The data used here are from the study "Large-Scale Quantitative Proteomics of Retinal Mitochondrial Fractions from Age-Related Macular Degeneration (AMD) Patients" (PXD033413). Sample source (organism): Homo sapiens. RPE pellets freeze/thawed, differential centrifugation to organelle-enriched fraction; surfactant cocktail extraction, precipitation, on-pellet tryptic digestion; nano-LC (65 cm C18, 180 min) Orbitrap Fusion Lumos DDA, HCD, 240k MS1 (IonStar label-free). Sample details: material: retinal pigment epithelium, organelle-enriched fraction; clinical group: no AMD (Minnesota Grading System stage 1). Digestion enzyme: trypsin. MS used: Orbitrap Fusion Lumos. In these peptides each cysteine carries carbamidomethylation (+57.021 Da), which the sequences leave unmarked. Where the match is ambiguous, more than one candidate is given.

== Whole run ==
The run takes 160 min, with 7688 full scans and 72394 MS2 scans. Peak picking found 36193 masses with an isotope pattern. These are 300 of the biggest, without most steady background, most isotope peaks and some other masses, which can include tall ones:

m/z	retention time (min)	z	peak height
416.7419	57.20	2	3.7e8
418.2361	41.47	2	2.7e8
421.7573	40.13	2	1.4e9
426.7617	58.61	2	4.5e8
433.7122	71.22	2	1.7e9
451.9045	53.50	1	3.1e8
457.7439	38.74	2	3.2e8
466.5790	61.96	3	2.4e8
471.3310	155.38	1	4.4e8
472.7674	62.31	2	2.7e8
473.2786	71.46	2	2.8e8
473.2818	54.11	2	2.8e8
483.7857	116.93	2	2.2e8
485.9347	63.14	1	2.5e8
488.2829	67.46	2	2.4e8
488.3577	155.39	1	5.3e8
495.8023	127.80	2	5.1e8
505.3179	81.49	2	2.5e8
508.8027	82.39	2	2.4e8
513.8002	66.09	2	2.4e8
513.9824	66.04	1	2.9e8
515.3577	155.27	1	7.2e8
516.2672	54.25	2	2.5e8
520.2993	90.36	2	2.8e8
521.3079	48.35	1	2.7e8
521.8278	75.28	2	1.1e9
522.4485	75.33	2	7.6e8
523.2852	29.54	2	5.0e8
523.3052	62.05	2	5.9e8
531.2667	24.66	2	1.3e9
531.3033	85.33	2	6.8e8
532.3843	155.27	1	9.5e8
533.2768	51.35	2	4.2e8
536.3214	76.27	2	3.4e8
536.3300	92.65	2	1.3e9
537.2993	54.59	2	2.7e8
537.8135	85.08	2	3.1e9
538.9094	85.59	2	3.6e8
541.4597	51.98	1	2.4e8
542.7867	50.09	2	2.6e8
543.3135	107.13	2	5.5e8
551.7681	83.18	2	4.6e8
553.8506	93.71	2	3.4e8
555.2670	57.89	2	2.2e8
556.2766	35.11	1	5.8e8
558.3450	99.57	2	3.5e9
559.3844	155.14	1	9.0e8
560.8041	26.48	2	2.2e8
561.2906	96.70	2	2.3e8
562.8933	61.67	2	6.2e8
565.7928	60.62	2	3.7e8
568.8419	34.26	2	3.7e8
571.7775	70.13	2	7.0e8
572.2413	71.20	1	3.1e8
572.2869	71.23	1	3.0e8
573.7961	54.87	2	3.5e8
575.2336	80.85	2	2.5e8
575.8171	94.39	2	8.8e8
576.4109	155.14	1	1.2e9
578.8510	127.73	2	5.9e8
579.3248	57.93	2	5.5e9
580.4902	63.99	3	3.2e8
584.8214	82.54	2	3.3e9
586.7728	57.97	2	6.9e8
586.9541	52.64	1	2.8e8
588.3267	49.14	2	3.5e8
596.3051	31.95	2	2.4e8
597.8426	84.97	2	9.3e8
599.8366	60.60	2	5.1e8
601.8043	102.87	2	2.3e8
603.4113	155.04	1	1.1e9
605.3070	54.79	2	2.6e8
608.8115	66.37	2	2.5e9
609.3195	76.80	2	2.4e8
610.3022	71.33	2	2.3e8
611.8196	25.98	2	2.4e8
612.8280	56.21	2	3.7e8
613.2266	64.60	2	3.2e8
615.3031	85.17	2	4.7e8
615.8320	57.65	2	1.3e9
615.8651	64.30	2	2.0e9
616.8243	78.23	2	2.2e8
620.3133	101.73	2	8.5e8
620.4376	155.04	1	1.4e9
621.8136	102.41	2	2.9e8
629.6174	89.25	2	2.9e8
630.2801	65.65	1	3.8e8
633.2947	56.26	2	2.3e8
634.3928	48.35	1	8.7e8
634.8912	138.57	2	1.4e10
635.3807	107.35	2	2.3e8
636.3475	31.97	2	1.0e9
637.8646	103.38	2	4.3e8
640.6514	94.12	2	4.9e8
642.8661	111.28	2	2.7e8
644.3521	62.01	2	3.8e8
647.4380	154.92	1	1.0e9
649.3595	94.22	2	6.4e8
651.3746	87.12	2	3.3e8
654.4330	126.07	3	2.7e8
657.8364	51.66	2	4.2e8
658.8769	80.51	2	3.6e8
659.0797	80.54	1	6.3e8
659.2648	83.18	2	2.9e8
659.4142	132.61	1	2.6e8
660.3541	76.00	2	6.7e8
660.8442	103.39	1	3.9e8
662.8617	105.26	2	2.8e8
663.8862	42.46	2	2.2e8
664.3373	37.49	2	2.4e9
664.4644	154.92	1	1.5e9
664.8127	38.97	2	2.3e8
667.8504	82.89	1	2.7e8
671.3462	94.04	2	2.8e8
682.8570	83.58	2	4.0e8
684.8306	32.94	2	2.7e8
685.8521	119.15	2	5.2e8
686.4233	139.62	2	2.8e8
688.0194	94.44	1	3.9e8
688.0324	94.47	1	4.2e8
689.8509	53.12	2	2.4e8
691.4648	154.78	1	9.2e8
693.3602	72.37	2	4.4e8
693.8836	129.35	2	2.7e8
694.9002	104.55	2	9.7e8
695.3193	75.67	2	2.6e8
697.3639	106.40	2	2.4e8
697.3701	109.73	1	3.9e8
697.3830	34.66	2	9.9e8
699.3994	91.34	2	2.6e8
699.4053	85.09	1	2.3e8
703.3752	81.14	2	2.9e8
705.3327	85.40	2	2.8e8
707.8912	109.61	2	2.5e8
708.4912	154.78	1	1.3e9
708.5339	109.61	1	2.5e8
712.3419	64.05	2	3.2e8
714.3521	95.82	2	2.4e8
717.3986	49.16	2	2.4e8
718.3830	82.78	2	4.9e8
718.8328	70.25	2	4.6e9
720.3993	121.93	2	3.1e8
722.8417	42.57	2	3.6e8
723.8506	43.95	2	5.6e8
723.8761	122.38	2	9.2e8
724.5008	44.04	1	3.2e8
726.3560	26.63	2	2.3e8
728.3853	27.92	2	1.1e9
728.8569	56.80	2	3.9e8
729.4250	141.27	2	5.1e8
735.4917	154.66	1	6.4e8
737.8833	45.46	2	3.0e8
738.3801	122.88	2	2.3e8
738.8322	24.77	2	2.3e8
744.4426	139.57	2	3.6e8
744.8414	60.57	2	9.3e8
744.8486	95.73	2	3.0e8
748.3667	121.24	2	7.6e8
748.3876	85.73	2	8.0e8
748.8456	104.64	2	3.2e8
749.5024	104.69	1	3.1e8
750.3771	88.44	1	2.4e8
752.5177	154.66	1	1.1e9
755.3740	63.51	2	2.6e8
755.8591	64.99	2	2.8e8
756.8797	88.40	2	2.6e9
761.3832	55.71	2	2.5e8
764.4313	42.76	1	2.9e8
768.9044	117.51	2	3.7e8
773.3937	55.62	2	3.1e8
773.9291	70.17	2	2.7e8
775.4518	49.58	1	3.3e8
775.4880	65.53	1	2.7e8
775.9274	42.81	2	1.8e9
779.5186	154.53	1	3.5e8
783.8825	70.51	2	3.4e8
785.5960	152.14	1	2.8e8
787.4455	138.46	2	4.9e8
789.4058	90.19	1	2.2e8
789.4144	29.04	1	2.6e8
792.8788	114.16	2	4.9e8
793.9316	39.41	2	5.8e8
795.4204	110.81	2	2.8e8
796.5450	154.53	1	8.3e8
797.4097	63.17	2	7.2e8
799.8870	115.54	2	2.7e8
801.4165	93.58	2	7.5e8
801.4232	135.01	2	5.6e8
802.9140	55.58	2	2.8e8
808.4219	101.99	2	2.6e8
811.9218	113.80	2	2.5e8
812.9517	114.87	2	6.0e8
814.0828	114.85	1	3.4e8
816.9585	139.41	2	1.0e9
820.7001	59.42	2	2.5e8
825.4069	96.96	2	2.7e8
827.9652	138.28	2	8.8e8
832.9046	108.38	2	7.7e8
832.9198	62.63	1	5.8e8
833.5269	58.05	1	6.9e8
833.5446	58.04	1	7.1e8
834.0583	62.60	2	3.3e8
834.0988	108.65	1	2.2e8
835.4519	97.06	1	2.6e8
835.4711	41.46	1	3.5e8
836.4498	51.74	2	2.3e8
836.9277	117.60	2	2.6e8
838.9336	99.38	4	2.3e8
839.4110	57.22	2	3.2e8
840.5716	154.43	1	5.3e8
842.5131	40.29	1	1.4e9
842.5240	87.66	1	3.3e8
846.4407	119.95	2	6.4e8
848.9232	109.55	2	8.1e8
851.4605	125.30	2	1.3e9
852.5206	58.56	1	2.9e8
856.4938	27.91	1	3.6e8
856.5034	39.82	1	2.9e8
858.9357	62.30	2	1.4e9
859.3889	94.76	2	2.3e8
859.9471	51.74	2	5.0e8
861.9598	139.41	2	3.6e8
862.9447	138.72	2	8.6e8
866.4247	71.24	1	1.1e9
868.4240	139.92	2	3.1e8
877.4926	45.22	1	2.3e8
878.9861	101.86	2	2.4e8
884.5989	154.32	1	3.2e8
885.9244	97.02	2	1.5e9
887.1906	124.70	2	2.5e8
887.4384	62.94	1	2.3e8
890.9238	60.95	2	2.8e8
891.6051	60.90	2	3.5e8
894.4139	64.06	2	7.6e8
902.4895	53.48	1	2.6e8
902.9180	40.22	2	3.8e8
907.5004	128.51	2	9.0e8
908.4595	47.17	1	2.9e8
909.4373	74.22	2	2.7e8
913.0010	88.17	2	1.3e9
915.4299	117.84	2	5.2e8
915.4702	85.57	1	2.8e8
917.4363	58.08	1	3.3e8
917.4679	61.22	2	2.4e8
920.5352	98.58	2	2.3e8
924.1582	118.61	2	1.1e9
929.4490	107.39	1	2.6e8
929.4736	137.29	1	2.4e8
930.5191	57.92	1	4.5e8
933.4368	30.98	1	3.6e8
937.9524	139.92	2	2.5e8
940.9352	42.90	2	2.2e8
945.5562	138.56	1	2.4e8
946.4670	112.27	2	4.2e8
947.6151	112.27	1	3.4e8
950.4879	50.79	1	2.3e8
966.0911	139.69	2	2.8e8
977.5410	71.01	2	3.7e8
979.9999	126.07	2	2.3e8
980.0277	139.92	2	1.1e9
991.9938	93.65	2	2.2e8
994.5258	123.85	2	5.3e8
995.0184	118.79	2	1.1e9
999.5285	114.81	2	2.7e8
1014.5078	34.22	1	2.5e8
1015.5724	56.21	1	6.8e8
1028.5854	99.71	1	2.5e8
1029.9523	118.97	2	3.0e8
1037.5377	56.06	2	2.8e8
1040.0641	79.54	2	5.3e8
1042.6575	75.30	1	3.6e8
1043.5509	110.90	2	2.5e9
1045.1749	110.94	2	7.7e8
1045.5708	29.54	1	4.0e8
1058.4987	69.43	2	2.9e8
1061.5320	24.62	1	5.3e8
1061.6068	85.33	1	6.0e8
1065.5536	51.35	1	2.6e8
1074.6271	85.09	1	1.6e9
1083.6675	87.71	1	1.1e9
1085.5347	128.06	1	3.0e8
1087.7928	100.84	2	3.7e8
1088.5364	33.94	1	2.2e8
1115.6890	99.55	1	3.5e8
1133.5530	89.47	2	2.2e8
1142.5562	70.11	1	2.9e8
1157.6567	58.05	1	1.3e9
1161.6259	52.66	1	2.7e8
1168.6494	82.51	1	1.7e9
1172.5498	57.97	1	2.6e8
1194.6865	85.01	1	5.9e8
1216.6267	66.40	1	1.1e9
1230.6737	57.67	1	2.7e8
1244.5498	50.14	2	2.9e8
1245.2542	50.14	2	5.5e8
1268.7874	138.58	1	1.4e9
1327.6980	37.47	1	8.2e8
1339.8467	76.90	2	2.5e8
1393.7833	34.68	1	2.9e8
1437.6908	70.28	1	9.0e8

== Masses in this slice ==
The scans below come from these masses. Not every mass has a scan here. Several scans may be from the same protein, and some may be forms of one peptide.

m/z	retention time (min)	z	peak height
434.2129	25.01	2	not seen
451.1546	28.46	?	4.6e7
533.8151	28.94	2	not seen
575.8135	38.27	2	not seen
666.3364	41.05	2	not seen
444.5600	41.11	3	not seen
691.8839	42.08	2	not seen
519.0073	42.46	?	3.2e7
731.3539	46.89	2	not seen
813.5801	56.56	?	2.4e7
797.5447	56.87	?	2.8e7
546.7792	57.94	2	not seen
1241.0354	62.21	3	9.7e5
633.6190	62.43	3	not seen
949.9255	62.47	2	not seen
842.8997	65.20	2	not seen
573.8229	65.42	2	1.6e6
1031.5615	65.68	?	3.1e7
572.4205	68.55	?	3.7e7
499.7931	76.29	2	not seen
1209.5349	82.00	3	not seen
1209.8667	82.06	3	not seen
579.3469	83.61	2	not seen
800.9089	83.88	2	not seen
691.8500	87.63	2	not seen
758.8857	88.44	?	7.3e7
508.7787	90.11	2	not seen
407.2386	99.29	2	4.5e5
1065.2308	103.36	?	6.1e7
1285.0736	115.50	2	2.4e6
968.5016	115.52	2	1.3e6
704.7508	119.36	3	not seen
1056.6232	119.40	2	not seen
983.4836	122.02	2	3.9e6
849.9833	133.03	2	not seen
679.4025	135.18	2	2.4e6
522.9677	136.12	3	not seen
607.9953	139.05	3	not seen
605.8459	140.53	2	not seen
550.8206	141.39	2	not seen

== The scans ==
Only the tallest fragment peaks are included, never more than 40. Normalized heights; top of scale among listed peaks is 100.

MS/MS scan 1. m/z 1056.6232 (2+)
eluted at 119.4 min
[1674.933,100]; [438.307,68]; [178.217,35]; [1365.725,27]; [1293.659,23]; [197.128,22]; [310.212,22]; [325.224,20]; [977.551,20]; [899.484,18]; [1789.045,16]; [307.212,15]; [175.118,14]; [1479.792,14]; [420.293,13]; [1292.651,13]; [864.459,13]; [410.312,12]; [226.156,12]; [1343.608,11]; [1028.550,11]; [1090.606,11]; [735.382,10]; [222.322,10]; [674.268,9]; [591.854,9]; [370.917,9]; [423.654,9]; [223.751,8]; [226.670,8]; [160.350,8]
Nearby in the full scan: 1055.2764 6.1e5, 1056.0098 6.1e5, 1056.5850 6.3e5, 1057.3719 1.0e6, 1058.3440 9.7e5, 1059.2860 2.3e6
Proposed sequence: KPVIPVLSSTILPSTYQIR
Certainty: good, 90%
Competing matches: nothing close
Source protein: Phosphoinositide 3-kinase regulatory subunit 4 (PIK3R4, Q99570)
Interpreted peaks: 175.118 = y1 | 197.128 = int. PV | 226.156 = b2 | 307.212 = b3-H2O | 310.212 = int. PVI | 325.224 = b3 | 410.312 = a4 | 420.293 = b4-H2O | 438.307 = b4 | 864.459 = y7 | 977.551 = y8 | 1090.606 = y9 | 1365.725 = y12 | 1674.933 = y15

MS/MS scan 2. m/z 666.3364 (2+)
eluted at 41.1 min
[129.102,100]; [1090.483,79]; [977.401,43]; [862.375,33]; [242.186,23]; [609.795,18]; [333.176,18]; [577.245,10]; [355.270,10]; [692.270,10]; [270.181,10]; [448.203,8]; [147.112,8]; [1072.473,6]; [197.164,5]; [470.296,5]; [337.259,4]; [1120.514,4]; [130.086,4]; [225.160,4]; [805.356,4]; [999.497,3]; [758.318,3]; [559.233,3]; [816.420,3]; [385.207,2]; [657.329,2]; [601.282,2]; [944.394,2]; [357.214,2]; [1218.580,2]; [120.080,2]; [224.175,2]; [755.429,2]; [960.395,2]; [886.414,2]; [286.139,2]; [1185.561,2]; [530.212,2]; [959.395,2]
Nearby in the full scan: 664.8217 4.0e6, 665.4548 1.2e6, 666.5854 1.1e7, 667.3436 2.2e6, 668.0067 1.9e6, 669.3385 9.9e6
Proposed sequence: LKLDGLDEDGEK
Certainty: firm, 99%
Competing matches: nothing close
Source protein: Alpha-2-macroglobulin receptor-associated protein (LRPAP1, P30533)
Interpreted peaks: 129.102 = y1-H2O | 130.086 = y1-NH3 | 147.112 = y1 | 224.175 = b2-H2O | 225.160 = b2-NH3 | 242.186 = b2 | 286.139 = int. LDG | 333.176 = y3 | 337.259 = b3-H2O | 355.270 = b3 | 357.214 = int. KLD | 448.203 = y4 | 470.296 = b4 | 559.233 = y5-H2O | 577.245 = y5 | 601.282 = y11-NH3^2 | 609.795 = y11^2 | 657.329 = p-H2O^2 | 692.270 = y6 | 755.429 = b7 | 805.356 = y7 | 862.375 = y8 | 959.395 = y9-H2O | 960.395 = y9-H2O isotope | 977.401 = y9 | 999.497 = b9 | 1072.473 = y10-H2O | 1090.483 = y10 | 1185.561 = b11 | 1218.580 = y11

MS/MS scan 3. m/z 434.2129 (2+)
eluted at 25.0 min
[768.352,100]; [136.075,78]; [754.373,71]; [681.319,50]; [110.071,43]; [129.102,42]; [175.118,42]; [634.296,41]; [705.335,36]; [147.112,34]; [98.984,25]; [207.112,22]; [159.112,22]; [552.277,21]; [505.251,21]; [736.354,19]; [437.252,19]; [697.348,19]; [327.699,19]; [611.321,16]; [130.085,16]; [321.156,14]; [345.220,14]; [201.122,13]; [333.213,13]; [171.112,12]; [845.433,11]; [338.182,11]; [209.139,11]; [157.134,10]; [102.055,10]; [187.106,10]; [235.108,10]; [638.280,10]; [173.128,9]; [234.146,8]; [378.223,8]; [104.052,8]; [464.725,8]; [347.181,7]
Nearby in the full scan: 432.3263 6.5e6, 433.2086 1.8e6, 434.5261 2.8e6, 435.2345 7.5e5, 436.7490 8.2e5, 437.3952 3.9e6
Proposed sequence: VSEDVYR
Certainty: firm, 99%
Competing matches: nothing close
Source protein: Carnitine O-acetyltransferase (CRAT, P43155)
Interpreted peaks: 102.055 = immonium E | 136.075 = immonium Y | 159.112 = a2 | 175.118 = y1 | 187.106 = b2 | 321.156 = y2-NH3 | 338.182 = y2 | 437.252 = y3 | 552.277 = y4 | 681.319 = y5 | 768.352 = y6

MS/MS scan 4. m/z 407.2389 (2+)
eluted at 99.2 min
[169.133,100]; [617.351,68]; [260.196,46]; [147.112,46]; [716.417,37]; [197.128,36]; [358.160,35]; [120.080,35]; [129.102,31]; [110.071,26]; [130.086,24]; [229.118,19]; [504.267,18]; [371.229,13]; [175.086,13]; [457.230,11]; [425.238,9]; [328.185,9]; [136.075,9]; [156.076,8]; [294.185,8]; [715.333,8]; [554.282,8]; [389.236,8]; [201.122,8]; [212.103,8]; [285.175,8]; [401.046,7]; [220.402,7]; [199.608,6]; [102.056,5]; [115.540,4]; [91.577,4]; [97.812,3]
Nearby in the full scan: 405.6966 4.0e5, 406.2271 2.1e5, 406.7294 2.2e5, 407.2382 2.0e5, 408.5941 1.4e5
Proposed sequence: PVLDEIK
Certainty: firm, 99%
Competing matches: nothing close
Source protein: Prominin-1 (PROM1, O43490)
Interpreted peaks: 102.056 = immonium E | 129.102 = y1-H2O | 130.086 = y1-NH3 | 147.112 = y1 | 169.133 = a2 | 197.128 = b2 | 201.122 = int. LD-CO | 229.118 = int. LD | 260.196 = y2 | 328.185 = int. VLD | 358.160 = int. LDE | 371.229 = y3-H2O | 389.236 = y3 | 425.238 = b4 | 457.230 = int. VLDE | 504.267 = y4 | 554.282 = b5 | 617.351 = y5 | 716.417 = y6

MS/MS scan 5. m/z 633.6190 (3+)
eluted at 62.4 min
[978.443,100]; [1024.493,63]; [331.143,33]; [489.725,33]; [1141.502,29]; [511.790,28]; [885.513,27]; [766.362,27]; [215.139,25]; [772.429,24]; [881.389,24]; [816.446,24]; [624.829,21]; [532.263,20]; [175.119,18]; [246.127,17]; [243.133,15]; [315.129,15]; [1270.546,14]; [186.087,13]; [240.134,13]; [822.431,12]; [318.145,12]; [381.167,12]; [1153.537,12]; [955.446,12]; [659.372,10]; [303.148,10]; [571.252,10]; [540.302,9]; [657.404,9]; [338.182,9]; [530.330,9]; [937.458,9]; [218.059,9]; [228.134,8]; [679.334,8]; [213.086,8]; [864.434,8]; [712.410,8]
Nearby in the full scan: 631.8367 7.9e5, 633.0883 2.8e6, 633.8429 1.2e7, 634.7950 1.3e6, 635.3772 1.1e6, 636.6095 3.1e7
Proposed sequence: LGCINAEYPDSFGHYR
Certainty: firm, 99%
Competing matches: nothing close
Source protein: Alpha-1,6-mannosyl-glycoprotein 2-beta-N-acetylglucosaminyltransferase (MGAT2, Q10469)
Interpreted peaks: 175.119 = y1 | 186.087 = int. NA | 213.086 = int. PD | 218.059 = int. GC | 228.134 = int. IN | 303.148 = a3 | 315.129 = int. NAE | 331.143 = b3 | 338.182 = y2 | 489.725 = y8^2 | 532.263 = y4 | 571.252 = y9^2 | 679.334 = y5 | 766.362 = y6 | 881.389 = y7 | 978.443 = y8 | 1141.502 = y9 | 1270.546 = y10

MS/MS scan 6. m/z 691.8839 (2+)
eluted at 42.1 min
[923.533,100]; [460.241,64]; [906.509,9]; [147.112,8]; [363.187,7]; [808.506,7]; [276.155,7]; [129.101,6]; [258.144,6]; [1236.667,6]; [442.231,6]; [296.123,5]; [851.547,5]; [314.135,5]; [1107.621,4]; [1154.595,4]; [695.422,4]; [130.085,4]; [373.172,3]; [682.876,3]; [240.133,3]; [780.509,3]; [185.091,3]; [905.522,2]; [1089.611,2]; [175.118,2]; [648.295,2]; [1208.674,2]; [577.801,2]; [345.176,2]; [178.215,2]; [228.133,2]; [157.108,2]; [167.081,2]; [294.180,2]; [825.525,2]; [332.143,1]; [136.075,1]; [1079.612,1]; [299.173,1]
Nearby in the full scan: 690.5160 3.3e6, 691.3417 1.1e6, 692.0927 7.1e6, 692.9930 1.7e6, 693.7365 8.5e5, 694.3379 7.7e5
Proposed sequence: [-17.0265]-QKGVGLKTQPESK
Certainty: fair, 65%
Competing matches: [-17.0265]-QKGVGLKTQPSEK [speculative, 25%]
Source protein: Cullin-5 (CUL5, Q93034), if the peptide is right
Interpreted peaks, assuming the first: 129.101 = y1-H2O | 130.085 = y1-NH3 | 147.112 = y1 | 240.133 = b2 | 296.123 = int. PES-H2O | 314.135 = int. PES | 345.176 = y6^2 | 363.187 = y3 | 442.231 = y4-H2O | 460.241 = y4 | 682.876 = p-H2O^2 | 905.522 = b9-H2O | 906.509 = b9-NH3 | 923.533 = b9 | 1236.667 = b12

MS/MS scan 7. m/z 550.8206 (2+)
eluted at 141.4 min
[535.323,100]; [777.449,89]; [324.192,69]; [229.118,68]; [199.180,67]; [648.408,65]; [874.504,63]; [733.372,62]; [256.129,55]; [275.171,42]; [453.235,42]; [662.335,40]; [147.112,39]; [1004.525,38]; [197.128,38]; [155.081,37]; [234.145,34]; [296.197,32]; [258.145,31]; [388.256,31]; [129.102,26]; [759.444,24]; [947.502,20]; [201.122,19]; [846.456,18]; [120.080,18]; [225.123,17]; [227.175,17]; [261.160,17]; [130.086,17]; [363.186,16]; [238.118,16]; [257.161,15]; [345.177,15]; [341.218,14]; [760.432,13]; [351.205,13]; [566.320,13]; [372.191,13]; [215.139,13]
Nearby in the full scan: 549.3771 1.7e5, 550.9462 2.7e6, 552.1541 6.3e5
Proposed sequence: [-17.0265]-QLVEIFLQK
Certainty: firm, 99%
Competing matches: nothing close
Source protein: Zinc transporter ZIP12 (SLC39A12, Q504Y0)
Interpreted peaks: 120.080 = immonium F | 129.102 = y1-H2O | 130.086 = y1-NH3 | 147.112 = y1 | 197.128 = a2 | 201.122 = int. VE-CO | 225.123 = b2 | 229.118 = int. VE | 257.161 = y2-H2O | 258.145 = y2-NH3 | 261.160 = int. IF | 275.171 = y2 | 296.197 = a3 | 324.192 = b3 | 388.256 = y3 | 453.235 = b4 | 535.323 = y4 | 566.320 = b5 | 648.408 = y5 | 759.444 = y6-H2O | 777.449 = y6

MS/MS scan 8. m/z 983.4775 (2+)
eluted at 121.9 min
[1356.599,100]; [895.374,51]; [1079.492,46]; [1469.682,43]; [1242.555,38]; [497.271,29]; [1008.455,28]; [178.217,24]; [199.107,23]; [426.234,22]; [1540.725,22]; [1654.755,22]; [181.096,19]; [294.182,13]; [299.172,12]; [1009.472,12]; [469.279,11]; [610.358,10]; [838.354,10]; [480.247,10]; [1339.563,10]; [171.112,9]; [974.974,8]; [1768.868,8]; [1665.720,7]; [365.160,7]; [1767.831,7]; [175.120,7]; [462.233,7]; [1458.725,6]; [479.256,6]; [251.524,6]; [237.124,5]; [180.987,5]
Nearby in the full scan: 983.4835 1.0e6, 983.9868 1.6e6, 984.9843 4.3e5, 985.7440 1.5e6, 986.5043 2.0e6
Proposed sequence: no reliable match

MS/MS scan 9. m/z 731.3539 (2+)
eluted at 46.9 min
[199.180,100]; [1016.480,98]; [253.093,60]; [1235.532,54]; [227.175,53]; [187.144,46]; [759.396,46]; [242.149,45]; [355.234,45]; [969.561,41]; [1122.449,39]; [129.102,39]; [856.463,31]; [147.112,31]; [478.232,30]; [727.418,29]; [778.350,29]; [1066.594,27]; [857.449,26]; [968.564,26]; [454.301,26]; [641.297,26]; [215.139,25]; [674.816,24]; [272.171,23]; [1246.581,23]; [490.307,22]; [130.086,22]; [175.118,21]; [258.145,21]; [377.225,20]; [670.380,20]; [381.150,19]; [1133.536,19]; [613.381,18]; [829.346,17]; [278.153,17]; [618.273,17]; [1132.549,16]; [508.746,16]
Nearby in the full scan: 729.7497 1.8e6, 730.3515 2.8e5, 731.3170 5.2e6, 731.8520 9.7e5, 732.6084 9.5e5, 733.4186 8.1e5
Proposed sequence: ILLDNDHYAMEK
Certainty: firm, 99%
Competing matches: nothing close
Source protein: Lon protease homolog 2, peroxisomal (LONP2, Q86WA8)
Interpreted peaks: 129.102 = y1-H2O | 130.086 = y1-NH3 | 147.112 = y1 | 199.180 = a2 | 227.175 = b2 | 258.145 = y2-H2O | 478.232 = y4 | 618.273 = y10^2 | 641.297 = y5 | 674.816 = y11^2 | 778.350 = y6 | 1122.449 = y9 | 1235.532 = y10

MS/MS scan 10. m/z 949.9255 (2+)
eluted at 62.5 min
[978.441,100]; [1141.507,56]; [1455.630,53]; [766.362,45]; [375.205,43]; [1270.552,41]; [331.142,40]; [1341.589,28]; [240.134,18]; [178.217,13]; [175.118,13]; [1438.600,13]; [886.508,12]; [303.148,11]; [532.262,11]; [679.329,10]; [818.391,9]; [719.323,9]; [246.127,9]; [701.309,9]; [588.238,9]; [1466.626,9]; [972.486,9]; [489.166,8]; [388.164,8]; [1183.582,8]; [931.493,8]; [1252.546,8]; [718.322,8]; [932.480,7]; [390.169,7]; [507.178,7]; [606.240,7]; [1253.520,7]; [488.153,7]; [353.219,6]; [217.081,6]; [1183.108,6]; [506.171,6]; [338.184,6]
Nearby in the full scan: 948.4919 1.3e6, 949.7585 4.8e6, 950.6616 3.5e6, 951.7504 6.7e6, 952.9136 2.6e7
The same neutral mass as scan 5, at another charge and at about the same time. Recurring here: that scan's y1, y2, y4, y5, y6, y8, y9 and y10.
Proposed sequence: LGCINAEYPDSFGHYR
Certainty: firm, 99%
Competing matches: nothing close
Source protein: Alpha-1,6-mannosyl-glycoprotein 2-beta-N-acetylglucosaminyltransferase (MGAT2, Q10469)
Interpreted peaks: 175.118 = y1 | 303.148 = a3 | 331.142 = b3 | 338.184 = y2 | 388.164 = int. CIN | 390.169 = int. EYP | 532.262 = y4 | 679.329 = y5 | 719.323 = y12-H2O^2 | 766.362 = y6 | 978.441 = y8 | 1141.507 = y9 | 1252.546 = y10-H2O | 1253.520 = y10-NH3 | 1270.552 = y10 | 1341.589 = y11 | 1438.600 = y12-NH3 | 1455.630 = y12

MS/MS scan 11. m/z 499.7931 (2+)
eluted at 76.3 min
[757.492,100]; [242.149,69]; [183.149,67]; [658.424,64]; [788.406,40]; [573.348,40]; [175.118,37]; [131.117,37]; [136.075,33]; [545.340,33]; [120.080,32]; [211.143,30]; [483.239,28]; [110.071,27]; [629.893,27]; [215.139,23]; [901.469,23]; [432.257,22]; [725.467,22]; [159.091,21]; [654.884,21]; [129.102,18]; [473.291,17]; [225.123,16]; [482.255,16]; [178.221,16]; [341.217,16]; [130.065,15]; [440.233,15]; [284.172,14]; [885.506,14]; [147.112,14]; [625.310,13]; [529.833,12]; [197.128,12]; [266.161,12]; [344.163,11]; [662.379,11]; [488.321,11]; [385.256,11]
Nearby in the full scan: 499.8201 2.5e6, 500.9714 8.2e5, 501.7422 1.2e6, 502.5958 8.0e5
Proposed sequence: ICNLLPIR
Certainty: good, 90%
Competing matches: nothing close
Source protein: 1-acylglycerol-3-phosphate O-acyltransferase PNPLA3 (PNPLA3, Q9NST1)
Interpreted peaks: 175.118 = y1 | 385.256 = y3 | 483.239 = b4-H2O | 725.467 = y6 | 885.506 = y7

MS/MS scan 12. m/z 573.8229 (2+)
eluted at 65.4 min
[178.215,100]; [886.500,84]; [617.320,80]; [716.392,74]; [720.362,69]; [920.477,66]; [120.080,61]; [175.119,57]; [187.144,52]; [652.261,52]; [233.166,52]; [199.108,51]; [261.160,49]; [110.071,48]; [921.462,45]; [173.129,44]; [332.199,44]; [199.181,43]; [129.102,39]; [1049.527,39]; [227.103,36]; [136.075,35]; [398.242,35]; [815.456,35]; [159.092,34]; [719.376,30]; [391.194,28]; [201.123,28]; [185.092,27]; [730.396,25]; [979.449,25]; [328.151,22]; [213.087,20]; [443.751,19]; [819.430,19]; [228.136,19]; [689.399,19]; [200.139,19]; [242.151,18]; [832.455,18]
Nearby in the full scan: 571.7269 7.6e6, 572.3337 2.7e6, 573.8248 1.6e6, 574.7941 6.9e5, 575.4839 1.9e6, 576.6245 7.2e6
Proposed sequence: LFAVVHFASR
Certainty: firm, 99%
Competing matches: nothing close
Source protein: Large ribosomal subunit protein bL21m (MRPL21, Q7Z2W9)
Interpreted peaks: 110.071 = immonium H | 120.080 = immonium F | 175.119 = y1 | 233.166 = a2 | 261.160 = b2 | 332.199 = b3 | 443.751 = y8^2 | 617.320 = y5 | 716.392 = y6 | 815.456 = y7 | 886.500 = y8

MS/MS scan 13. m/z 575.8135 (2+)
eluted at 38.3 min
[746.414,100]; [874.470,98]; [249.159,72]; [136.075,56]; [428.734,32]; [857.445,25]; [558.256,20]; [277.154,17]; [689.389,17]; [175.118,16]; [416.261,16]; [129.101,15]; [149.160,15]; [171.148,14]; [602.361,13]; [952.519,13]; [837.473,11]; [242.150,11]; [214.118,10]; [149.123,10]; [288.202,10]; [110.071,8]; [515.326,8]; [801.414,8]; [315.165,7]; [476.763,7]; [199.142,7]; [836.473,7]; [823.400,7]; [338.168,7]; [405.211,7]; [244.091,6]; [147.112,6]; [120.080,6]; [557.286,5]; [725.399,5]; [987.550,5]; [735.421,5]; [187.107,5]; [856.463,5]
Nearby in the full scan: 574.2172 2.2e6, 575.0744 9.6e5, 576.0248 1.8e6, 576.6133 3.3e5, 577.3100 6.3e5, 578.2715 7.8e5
Proposed sequence: YLQGSSVQLR
Certainty: firm, 99%
Competing matches: nothing close
Source protein: Vasorin (VASN, Q6EMK4)
Interpreted peaks: 136.075 = immonium Y | 175.118 = y1 | 187.107 = int. SV | 242.150 = int. LQ | 249.159 = a2 | 277.154 = b2 | 288.202 = y2 | 315.165 = int. SVQ | 405.211 = b3 | 416.261 = y3 | 428.734 = y8-H2O^2 | 515.326 = y4 | 602.361 = y5 | 689.389 = y6 | 746.414 = y7 | 856.463 = y8-H2O | 857.445 = y8-NH3 | 874.470 = y8 | 987.550 = y9

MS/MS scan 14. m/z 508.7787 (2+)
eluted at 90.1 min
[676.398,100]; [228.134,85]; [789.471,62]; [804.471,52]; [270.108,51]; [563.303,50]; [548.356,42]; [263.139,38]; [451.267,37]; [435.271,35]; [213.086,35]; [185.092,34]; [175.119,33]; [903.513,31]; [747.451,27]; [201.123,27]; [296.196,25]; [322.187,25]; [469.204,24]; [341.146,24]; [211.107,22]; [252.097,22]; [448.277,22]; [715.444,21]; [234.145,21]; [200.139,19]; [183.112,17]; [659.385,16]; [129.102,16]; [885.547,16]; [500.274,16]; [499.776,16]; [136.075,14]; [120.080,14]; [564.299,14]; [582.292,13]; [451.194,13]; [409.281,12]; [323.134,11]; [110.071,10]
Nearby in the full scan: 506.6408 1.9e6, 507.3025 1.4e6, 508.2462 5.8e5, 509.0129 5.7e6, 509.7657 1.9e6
Proposed sequence: DPGAQFLIR
Certainty: good, 95%
Competing matches: nothing close
Source protein: SUMO-activating enzyme subunit 1 (SAE1, Q9UBE0)
Interpreted peaks: 120.080 = immonium F | 175.119 = y1 | 185.092 = a2 | 213.086 = b2 | 252.097 = b3-H2O | 270.108 = b3 | 323.134 = b4-H2O | 341.146 = b4 | 451.194 = b5-H2O | 451.267 = y8^2 | 469.204 = b5 | 499.776 = p-H2O^2 | 500.274 = p-H2O^2 isotope | 548.356 = y4 | 659.385 = y5-NH3 | 747.451 = y6 | 804.471 = y7

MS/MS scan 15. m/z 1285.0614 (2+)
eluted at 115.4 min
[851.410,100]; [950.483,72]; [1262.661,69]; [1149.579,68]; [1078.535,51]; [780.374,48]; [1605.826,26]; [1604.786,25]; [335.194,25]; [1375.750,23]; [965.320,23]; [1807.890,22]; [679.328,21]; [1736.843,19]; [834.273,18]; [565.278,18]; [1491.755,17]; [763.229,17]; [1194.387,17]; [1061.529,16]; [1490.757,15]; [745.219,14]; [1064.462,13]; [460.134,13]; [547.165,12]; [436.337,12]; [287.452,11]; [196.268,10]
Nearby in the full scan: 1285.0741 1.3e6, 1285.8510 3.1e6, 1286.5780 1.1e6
Proposed sequence: NDDDSSEAMNDILAQVATNTETSK
Certainty: firm, 99%
Competing matches: nothing close
Source protein: AP-1 complex subunit gamma-1 (AP1G1, O43747)
Interpreted peaks: 335.194 = y3 | 460.134 = b4 | 547.165 = b5 | 565.278 = y5 | 679.328 = y6 | 745.219 = b7-H2O | 763.229 = b7 | 780.374 = y7 | 834.273 = b8 | 851.410 = y8 | 950.483 = y9 | 965.320 = b9 | 1061.529 = y10-NH3 | 1078.535 = y10 | 1149.579 = y11 | 1194.387 = b11 | 1262.661 = y12 | 1375.750 = y13 | 1490.757 = y14 | 1491.755 = y14 isotope

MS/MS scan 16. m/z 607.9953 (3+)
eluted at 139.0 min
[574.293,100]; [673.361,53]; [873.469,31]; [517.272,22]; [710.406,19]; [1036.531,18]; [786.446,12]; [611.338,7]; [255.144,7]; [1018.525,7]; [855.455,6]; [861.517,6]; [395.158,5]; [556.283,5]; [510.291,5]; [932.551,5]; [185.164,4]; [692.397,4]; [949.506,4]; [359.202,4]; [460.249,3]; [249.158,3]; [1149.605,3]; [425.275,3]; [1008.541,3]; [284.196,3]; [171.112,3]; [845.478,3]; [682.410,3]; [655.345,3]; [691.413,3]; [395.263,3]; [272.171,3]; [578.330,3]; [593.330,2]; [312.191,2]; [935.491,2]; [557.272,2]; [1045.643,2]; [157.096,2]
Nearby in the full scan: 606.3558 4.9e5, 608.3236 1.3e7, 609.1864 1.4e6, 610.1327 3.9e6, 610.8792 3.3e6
Proposed sequence: TPLIADVYYIVGGTSPR
Certainty: firm, 99%
Competing matches: nothing close
Source protein: N-acylethanolamine-hydrolyzing acid amidase (NAAA, Q02083)
Interpreted peaks: 157.096 = int. VG | 171.112 = a2 | 255.144 = y2-NH3 | 272.171 = y2 | 284.196 = a3 | 312.191 = b3 | 359.202 = y3 | 395.263 = int. PLIA | 425.275 = b4 | 460.249 = y4 | 510.291 = int. PLIAD | 517.272 = y5 | 556.283 = y6-H2O | 574.293 = y6 | 593.330 = b6-H2O | 611.338 = b6 | 655.345 = y7-H2O | 673.361 = y7 | 682.410 = a7 | 692.397 = b7-H2O | 710.406 = b7 | 786.446 = y8 | 845.478 = a8 | 855.455 = b8-H2O | 873.469 = b8 | 949.506 = y9 | 1008.541 = a9 | 1018.525 = b9-H2O | 1036.531 = b9 | 1149.605 = b10
Apparently also in the isolation window: VALAGLLGFGLGK, charge 2, m/z 608.38; its peaks: 578.330 = y6 | 691.413 = y7 | 861.517 = y9 | 932.551 = y10 | 1045.643 = y11

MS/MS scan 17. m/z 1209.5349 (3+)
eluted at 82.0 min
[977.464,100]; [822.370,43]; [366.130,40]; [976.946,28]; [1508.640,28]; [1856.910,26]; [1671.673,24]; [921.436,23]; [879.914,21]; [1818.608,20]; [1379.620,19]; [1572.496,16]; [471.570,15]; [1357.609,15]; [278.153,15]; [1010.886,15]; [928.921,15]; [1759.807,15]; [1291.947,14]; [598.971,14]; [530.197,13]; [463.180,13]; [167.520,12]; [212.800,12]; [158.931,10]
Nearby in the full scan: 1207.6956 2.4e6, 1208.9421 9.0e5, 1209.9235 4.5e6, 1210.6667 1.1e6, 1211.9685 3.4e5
Proposed sequence: TSDPSAAVNHVSSTTSLGENYEDDDLVNSDEVMK
Certainty: tentative, 60%
Competing matches: nothing close
Source protein: Atlastin-2 (ATL2, Q8NHH9), if the peptide is right
Interpreted peaks: 278.153 = y2 | 822.370 = y7 | 921.436 = y8 | 1379.620 = y12 | 1508.640 = y13

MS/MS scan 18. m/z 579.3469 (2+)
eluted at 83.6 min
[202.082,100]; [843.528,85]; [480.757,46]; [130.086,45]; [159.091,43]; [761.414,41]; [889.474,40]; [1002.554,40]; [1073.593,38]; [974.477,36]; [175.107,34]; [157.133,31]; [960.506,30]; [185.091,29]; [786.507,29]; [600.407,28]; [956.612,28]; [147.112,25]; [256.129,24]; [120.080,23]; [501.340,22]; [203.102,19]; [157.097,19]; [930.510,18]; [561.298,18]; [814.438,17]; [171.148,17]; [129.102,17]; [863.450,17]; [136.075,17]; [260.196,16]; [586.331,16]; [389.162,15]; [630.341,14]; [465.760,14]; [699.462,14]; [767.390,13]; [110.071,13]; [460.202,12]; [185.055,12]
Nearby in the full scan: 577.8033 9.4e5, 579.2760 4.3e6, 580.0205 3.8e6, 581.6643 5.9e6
Proposed sequence: SNLGSVVLQLK
Certainty: firm, 99%
Competing matches: nothing close
Source protein: ATP-dependent RNA helicase DHX15 (DHX15, O43143)
Interpreted peaks: 129.102 = y1-H2O | 130.086 = y1-NH3 | 147.112 = y1 | 185.055 = b2-NH3 | 202.082 = b2 | 260.196 = y2 | 501.340 = y4 | 600.407 = y5 | 786.507 = y7 | 843.528 = y8 | 956.612 = y9
Apparently also in the isolation window: TTAAMWALQTVEKER, charge 3, m/z 578.96; its peaks: 203.102 = b2 | 561.298 = y4 | 761.414 = y6 | 889.474 = y7 | 974.477 = b9 | 1002.554 = y8 | 1073.593 = y9

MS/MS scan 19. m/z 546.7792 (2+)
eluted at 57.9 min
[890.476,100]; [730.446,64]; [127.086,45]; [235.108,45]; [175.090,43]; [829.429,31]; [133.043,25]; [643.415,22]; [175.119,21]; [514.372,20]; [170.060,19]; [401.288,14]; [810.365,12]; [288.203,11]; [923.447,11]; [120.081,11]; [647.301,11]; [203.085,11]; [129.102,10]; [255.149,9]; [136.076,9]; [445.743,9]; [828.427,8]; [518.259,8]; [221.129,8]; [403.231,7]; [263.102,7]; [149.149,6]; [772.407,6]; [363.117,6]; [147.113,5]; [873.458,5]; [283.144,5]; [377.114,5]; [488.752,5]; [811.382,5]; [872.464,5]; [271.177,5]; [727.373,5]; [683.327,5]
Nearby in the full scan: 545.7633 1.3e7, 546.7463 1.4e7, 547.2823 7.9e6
Proposed sequence: AMCSEIILR
Certainty: firm, 99%
Competing matches: nothing close
Source protein: GPI alpha-1,4-mannosyltransferase I, stabilizing subunit (PIGX, Q8TBF5)
Interpreted peaks: 133.043 = immonium C(cam) | 175.090 = a2 | 175.119 = y1 | 203.085 = b2 | 271.177 = y2-NH3 | 288.203 = y2 | 363.117 = b3 | 377.114 = int. CSE | 401.288 = y3 | 445.743 = y7^2 | 514.372 = y4 | 643.415 = y5 | 730.446 = y6 | 872.464 = y7-H2O | 873.458 = y7-NH3 | 890.476 = y7

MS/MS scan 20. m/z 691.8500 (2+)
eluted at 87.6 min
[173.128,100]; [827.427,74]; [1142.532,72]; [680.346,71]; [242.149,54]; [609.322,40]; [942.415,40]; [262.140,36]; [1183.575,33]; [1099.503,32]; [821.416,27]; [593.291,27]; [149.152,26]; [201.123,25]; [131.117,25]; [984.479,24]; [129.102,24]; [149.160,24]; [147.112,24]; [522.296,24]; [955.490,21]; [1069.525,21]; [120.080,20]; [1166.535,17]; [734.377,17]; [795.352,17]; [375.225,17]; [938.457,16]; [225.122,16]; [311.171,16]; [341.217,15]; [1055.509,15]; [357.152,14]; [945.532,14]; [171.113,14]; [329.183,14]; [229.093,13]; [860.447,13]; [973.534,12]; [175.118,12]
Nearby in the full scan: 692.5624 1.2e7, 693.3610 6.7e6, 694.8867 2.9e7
Proposed sequence: LGLDYSYDLAPR
Certainty: good, 90%
Competing matches: nothing close
Source protein: Phospholipase B-like 1 (PLBD1, Q6P4A8)
Interpreted peaks: 171.113 = b2 | 175.118 = y1 | 734.377 = y6 | 821.416 = y7 | 984.479 = y8 | 1099.503 = y9
Apparently also in the isolation window: LQSLFDSPDFSK, charge 2, m/z 692.34; its peaks: 147.112 = y1 | 242.149 = b2 | 329.183 = b3 | 593.291 = y5 | 795.352 = y7 | 942.415 = y8 | 1055.509 = y9 | 1142.532 = y10

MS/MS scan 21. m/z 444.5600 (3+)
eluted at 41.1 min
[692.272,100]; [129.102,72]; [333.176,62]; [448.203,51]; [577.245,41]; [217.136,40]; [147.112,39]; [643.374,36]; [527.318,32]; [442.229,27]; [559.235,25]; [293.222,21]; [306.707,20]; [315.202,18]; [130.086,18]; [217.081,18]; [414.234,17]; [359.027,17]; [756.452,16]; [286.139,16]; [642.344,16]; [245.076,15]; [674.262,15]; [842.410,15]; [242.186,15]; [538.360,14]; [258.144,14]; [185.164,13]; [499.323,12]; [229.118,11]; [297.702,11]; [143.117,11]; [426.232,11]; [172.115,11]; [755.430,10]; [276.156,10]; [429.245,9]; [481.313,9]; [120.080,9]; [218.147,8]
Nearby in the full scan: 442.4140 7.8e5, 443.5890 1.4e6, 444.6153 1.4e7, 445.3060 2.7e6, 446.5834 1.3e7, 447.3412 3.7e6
The same neutral mass as scan 2, in a different charge state and at about the same time. The peaks in common include that scan's b2, b7, y1, y3, y4, y5 and y6.
Proposed sequence: LKLDGLDEDGEK
Certainty: firm, 99%
Competing matches: nothing close
Source protein: Alpha-2-macroglobulin receptor-associated protein (LRPAP1, P30533)
Interpreted peaks: 129.102 = y1-H2O | 130.086 = y1-NH3 | 147.112 = y1 | 217.081 = int. DE-CO | 229.118 = int. LD | 242.186 = b2 | 245.076 = int. DE | 258.144 = y2-H2O | 276.156 = y2 | 286.139 = int. LDG | 333.176 = y3 | 414.234 = int. KLDG | 448.203 = y4 | 499.323 = a5 | 527.318 = b5 | 559.235 = y5-H2O | 577.245 = y5 | 674.262 = y6-H2O | 692.272 = y6 | 755.430 = b7

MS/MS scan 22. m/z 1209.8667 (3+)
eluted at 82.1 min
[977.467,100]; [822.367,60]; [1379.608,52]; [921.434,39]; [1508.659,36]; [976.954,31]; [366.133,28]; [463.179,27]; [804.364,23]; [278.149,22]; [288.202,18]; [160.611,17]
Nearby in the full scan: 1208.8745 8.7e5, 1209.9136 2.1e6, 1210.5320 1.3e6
Proposed sequence: TSDPSAAVNHVSSTTSLGENYEDDDLVNSDEVMK with an M+1 precursor
Certainty: tentative, 60%
Competing matches: nothing close
Source protein: Atlastin-2 (ATL2, Q8NHH9), if the peptide is right
Interpreted peaks: 278.149 = y2 | 804.364 = y7-H2O | 822.367 = y7 | 921.434 = y8 | 1379.608 = y12 | 1508.659 = y13

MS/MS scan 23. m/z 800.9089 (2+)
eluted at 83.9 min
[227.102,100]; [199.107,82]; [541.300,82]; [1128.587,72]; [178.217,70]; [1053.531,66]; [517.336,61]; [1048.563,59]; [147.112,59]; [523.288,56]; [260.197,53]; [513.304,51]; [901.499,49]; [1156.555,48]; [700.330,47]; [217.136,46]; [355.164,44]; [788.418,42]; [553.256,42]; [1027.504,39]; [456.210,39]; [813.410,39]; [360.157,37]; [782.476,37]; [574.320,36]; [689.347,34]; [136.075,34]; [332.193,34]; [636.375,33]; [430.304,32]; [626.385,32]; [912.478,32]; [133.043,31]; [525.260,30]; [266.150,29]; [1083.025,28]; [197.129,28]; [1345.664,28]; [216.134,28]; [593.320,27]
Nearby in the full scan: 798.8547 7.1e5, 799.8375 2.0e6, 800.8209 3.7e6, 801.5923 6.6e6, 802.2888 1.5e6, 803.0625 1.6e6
Proposed sequence: AALCHFIVDELNAK
Certainty: firm, 99%
Competing matches: nothing close
Source protein: Beta-soluble NSF attachment protein (NAPB, Q9H115)
Interpreted peaks: 133.043 = immonium C(cam) | 147.112 = y1 | 332.193 = y3 | 525.260 = a5 | 553.256 = b5 | 574.320 = y5 | 593.320 = y10^2 | 689.347 = y6 | 700.330 = b6 | 788.418 = y7 | 813.410 = b7 | 901.499 = y8 | 912.478 = b8 | 1027.504 = b9 | 1048.563 = y9 | 1156.555 = b10 | 1345.664 = y11

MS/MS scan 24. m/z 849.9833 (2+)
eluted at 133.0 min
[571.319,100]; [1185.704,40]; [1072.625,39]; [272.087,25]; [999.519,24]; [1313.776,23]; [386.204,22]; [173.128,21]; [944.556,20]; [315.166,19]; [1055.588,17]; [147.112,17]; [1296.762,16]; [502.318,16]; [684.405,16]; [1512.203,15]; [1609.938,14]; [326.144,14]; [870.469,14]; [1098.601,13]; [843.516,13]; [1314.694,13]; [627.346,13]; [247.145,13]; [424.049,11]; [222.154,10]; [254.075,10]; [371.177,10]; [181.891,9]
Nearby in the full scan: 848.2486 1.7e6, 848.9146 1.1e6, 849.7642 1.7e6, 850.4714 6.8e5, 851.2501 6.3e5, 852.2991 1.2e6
Proposed sequence: ISNAQLQTELVEILK
Certainty: firm, 99%
Competing matches: nothing close
Source protein: Cullin-5 (CUL5, Q93034)
Interpreted peaks: 147.112 = y1 | 173.128 = a2 | 315.166 = b3 | 386.204 = b4 | 502.318 = y4 | 627.346 = b6 | 843.516 = y7 | 944.556 = y8 | 1055.588 = y9-NH3 | 1072.625 = y9 | 1185.704 = y10 | 1313.776 = y11

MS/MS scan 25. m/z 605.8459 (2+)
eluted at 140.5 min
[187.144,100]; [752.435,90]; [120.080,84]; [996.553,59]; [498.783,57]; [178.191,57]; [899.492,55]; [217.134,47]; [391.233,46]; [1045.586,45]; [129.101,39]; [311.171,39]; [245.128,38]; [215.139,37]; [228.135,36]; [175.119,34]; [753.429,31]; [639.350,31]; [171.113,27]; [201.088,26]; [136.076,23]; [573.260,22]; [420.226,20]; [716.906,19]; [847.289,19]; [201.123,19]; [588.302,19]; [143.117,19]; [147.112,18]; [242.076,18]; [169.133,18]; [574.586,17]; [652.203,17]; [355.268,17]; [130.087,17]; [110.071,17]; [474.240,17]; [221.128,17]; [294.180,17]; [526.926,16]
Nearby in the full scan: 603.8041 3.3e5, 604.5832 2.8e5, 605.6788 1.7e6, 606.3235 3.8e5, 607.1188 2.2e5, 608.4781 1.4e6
Proposed sequence: TLPFLFTPFK
Certainty: firm, 99%
Competing matches: nothing close
Source protein: GPI ethanolamine phosphate transferase 1 (PIGN, O95427)
Interpreted peaks: 120.080 = immonium F | 129.101 = y1-H2O | 130.087 = y1-NH3 | 147.112 = y1 | 187.144 = a2 | 215.139 = b2 | 217.134 = int. PF-CO | 245.128 = int. PF | 294.180 = y2 | 311.171 = y5-H2O^2 | 391.233 = y3 | 498.783 = y8^2 | 639.350 = y5 | 752.435 = y6 | 899.492 = y7 | 996.553 = y8

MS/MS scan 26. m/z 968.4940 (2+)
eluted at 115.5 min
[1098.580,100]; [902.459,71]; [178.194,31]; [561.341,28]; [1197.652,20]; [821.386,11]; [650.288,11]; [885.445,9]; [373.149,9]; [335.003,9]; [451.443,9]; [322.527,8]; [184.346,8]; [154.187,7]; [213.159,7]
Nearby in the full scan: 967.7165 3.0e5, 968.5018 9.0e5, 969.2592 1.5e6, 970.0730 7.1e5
Proposed sequence: VFNGASYVPVPEDGPFLK
Certainty: tentative, 60%
Competing matches: nothing close
Source protein: AP-5 complex subunit mu-1 (AP5M1, Q9H0R1), if the peptide is right
Interpreted peaks: 561.341 = y5 | 821.386 = b8-NH3 | 885.445 = y8-NH3 | 902.459 = y8 | 1098.580 = y10 | 1197.652 = y11

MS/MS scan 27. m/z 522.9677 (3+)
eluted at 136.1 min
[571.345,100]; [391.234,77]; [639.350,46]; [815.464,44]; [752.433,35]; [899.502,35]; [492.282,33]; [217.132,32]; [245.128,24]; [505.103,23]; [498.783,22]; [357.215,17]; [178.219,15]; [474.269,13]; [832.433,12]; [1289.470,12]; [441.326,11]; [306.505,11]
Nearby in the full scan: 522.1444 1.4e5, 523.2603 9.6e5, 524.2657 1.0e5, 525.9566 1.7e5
Against scan 25, this peptide measures about 356.20 Da heavier. The peaks in common include scan 25's y3, y5, y6, y7 and y8^2. Shifted by that mass: that scan's b2 to 571.345 (b5 here).
Proposed sequence: KEVTLPFLFTPFK
Certainty: firm, 99%
Competing matches: nothing close
Source protein: GPI ethanolamine phosphate transferase 1 (PIGN, O95427)
Interpreted peaks: 217.132 = int. PF-CO | 245.128 = int. PF | 357.215 = b3 | 391.234 = y3 | 474.269 = y4-H2O | 492.282 = y4 | 498.783 = y8^2 | 571.345 = b5 | 639.350 = y5 | 752.433 = y6 | 815.464 = b7 | 899.502 = y7

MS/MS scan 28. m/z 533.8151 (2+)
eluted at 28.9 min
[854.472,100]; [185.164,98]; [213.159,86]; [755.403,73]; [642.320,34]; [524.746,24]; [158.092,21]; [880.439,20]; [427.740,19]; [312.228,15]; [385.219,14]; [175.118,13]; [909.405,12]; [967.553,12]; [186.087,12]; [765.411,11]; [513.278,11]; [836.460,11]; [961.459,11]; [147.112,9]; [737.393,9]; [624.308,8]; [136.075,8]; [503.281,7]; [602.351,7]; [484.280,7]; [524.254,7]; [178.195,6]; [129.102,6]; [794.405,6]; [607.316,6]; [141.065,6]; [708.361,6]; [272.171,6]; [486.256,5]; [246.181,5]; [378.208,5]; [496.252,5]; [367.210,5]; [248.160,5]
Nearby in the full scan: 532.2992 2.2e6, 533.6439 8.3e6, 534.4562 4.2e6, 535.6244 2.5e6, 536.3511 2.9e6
Proposed sequence: VLVLEQHTK
Certainty: firm, 99%
Competing matches: nothing close
Source protein: All-trans-retinol 13,14-reductase (RETSAT, Q6NUM9)
Interpreted peaks: 129.102 = y1-H2O | 147.112 = y1 | 185.164 = a2 | 213.159 = b2 | 248.160 = y2 | 312.228 = b3 | 367.210 = y3-H2O | 378.208 = y6^2 | 385.219 = y3 | 427.740 = y7^2 | 484.280 = y8^2 | 496.252 = y4-NH3 | 513.278 = y4 | 624.308 = y5-H2O | 642.320 = y5 | 737.393 = y6-H2O | 755.403 = y6 | 836.460 = y7-H2O | 854.472 = y7 | 967.553 = y8

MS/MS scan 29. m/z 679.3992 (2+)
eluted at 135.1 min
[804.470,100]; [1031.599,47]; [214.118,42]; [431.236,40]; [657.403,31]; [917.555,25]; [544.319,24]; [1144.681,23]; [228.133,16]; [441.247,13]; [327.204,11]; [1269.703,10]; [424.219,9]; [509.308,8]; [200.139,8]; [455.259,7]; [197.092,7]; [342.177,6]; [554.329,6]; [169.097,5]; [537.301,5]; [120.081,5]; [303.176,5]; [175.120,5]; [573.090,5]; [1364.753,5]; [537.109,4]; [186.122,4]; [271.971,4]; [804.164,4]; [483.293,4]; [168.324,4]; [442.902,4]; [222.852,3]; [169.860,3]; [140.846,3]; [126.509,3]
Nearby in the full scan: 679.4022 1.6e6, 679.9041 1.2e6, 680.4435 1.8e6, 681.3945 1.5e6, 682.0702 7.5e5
Proposed sequence: VNLNIFLLGAAGR
Certainty: firm, 99%
Competing matches: nothing close
Source protein: Prominin-1 (PROM1, O43490)
Interpreted peaks: 120.081 = immonium F | 175.120 = y1 | 186.122 = a2 | 197.092 = b2-NH3 | 200.139 = int. NL-CO | 214.118 = b2 | 228.133 = int. NL | 303.176 = y3 | 327.204 = b3 | 342.177 = int. NLN | 424.219 = b4-NH3 | 431.236 = y5 | 441.247 = b4 | 455.259 = int. NLNI | 537.301 = b5-NH3 | 544.319 = y6 | 554.329 = b5 | 657.403 = y7 | 804.470 = y8 | 917.555 = y9 | 1031.599 = y10 | 1144.681 = y11

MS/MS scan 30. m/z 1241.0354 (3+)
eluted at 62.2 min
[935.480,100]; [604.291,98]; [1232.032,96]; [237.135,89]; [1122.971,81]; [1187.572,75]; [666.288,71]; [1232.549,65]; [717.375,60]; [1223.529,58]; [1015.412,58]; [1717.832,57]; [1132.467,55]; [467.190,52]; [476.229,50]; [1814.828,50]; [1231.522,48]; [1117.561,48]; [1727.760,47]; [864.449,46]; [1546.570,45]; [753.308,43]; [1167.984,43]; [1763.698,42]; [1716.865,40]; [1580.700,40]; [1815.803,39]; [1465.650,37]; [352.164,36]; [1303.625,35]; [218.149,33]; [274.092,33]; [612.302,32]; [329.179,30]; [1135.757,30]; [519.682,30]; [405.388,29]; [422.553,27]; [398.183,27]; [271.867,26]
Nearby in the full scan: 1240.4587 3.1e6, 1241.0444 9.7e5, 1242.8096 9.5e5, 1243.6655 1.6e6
Proposed sequence: unidentified

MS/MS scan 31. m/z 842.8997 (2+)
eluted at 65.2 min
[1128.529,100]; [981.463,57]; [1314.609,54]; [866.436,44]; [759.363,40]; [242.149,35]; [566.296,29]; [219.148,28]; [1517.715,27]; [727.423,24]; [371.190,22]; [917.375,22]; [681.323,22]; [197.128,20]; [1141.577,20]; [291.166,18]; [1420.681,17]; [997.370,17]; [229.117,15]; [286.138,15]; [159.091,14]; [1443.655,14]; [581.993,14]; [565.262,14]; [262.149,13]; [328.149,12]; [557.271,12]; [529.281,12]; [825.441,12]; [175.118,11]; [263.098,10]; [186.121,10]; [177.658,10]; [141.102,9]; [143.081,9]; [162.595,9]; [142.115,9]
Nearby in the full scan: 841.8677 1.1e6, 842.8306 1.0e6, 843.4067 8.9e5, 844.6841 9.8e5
Proposed sequence: AAVEWFDGKDFQGSK
Certainty: firm, 99%
Competing matches: nothing close
Source protein: RNA-binding protein EWS (EWSR1, Q01844)
Interpreted peaks: 143.081 = b2 | 159.091 = immonium W | 229.117 = int. VE | 242.149 = b3 | 291.166 = y3 | 371.190 = b4 | 557.271 = b5 | 566.296 = y5 | 681.323 = y6 | 866.436 = y8 | 981.463 = y9 | 1128.529 = y10 | 1314.609 = y11 | 1443.655 = y12

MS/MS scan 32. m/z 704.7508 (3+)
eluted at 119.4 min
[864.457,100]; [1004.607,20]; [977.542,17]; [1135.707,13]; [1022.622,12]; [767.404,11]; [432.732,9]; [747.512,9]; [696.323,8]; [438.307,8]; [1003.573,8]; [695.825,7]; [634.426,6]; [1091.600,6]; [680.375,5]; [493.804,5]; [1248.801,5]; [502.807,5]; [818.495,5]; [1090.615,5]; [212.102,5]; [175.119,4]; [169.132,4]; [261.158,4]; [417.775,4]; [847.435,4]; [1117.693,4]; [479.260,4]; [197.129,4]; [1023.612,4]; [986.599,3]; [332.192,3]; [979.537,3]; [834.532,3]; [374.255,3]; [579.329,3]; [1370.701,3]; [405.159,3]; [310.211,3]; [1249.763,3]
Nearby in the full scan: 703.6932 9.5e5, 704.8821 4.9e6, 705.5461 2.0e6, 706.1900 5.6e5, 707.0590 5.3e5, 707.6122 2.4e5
The same neutral mass as scan 1, at another charge and at about the same time. The peaks in common include that scan's b4, y1, y7, y8 and y9.
Proposed sequence: KPVIPVLSSTILPSTYQIR
Certainty: firm, 99%
Competing matches: nothing close
Source protein: Phosphoinositide 3-kinase regulatory subunit 4 (PIK3R4, Q99570)
Interpreted peaks: 169.132 = int. PV-CO | 175.119 = y1 | 197.129 = int. PV | 310.211 = int. PVI | 374.255 = b7^2 | 417.775 = b8^2 | 432.732 = y7^2 | 438.307 = b4 | 502.807 = b10-H2O^2 | 579.329 = y4 | 634.426 = b6 | 680.375 = y5 | 747.512 = b7 | 767.404 = y6 | 847.435 = y7-NH3 | 864.457 = y7 | 977.542 = y8 | 1004.607 = b10-H2O | 1022.622 = b10 | 1090.615 = y9 | 1117.693 = b11-H2O | 1135.707 = b11 | 1248.801 = b12

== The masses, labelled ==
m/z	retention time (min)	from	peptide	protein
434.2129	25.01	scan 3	VSEDVYR	CRAT
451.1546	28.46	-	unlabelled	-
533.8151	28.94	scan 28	VLVLEQHTK	RETSAT
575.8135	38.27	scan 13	YLQGSSVQLR	VASN
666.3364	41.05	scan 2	LKLDGLDEDGEK	LRPAP1
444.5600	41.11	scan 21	LKLDGLDEDGEK	LRPAP1
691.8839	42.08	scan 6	[-17.0265]-QKGVGLKTQPESK (uncertain)	CUL5, if the peptide is right
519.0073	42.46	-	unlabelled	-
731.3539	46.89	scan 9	ILLDNDHYAMEK	LONP2
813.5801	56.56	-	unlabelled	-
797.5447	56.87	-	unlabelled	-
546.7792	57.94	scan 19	AMCSEIILR	PIGX
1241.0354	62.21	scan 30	unlabelled	-
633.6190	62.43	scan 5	LGCINAEYPDSFGHYR	MGAT2
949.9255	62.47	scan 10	LGCINAEYPDSFGHYR	MGAT2
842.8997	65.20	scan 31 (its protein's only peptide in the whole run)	AAVEWFDGKDFQGSK	EWSR1 (rests on one peptide)
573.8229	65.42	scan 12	LFAVVHFASR	MRPL21
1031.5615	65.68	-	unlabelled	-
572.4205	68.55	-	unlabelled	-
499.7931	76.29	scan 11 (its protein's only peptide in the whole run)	ICNLLPIR	PNPLA3 (rests on one peptide)
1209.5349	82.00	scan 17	TSDPSAAVNHVSSTTSLGENYEDDDLVNSDEVMK (uncertain)	ATL2, if the peptide is right
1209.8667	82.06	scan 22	TSDPSAAVNHVSSTTSLGENYEDDDLVNSDEVMK with an M+1 precursor (uncertain)	ATL2, if the peptide is right
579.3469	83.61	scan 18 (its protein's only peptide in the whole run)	SNLGSVVLQLK	DHX15 (rests on one peptide)
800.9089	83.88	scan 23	AALCHFIVDELNAK	NAPB
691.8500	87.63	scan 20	LGLDYSYDLAPR	PLBD1
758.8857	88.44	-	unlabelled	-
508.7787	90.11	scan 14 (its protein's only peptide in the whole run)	DPGAQFLIR	SAE1 (rests on one peptide)
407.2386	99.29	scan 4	PVLDEIK	PROM1
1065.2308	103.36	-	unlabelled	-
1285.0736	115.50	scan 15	NDDDSSEAMNDILAQVATNTETSK	AP1G1
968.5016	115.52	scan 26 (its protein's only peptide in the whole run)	VFNGASYVPVPEDGPFLK (uncertain)	AP5M1, if the peptide is right (rests on one peptide)
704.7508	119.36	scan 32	KPVIPVLSSTILPSTYQIR	PIK3R4
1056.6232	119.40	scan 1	KPVIPVLSSTILPSTYQIR	PIK3R4
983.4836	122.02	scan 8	unlabelled	-
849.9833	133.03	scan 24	ISNAQLQTELVEILK	CUL5
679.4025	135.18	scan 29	VNLNIFLLGAAGR	PROM1
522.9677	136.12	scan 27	KEVTLPFLFTPFK	PIGN
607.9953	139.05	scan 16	TPLIADVYYIVGGTSPR	NAAA
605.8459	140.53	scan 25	TLPFLFTPFK	PIGN
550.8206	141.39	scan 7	[-17.0265]-QLVEIFLQK	SLC39A12

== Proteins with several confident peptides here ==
- Scans 4 and 29: 2 peptides of Prominin-1 (PROM1, O43490). These scans cover residues 251-257 and 603-615 of its 865 residues.
- Scans 25 and 27: 2 peptides of GPI ethanolamine phosphate transferase 1 (PIGN, O95427). These scans cover residues 379-391 of its 931 residues.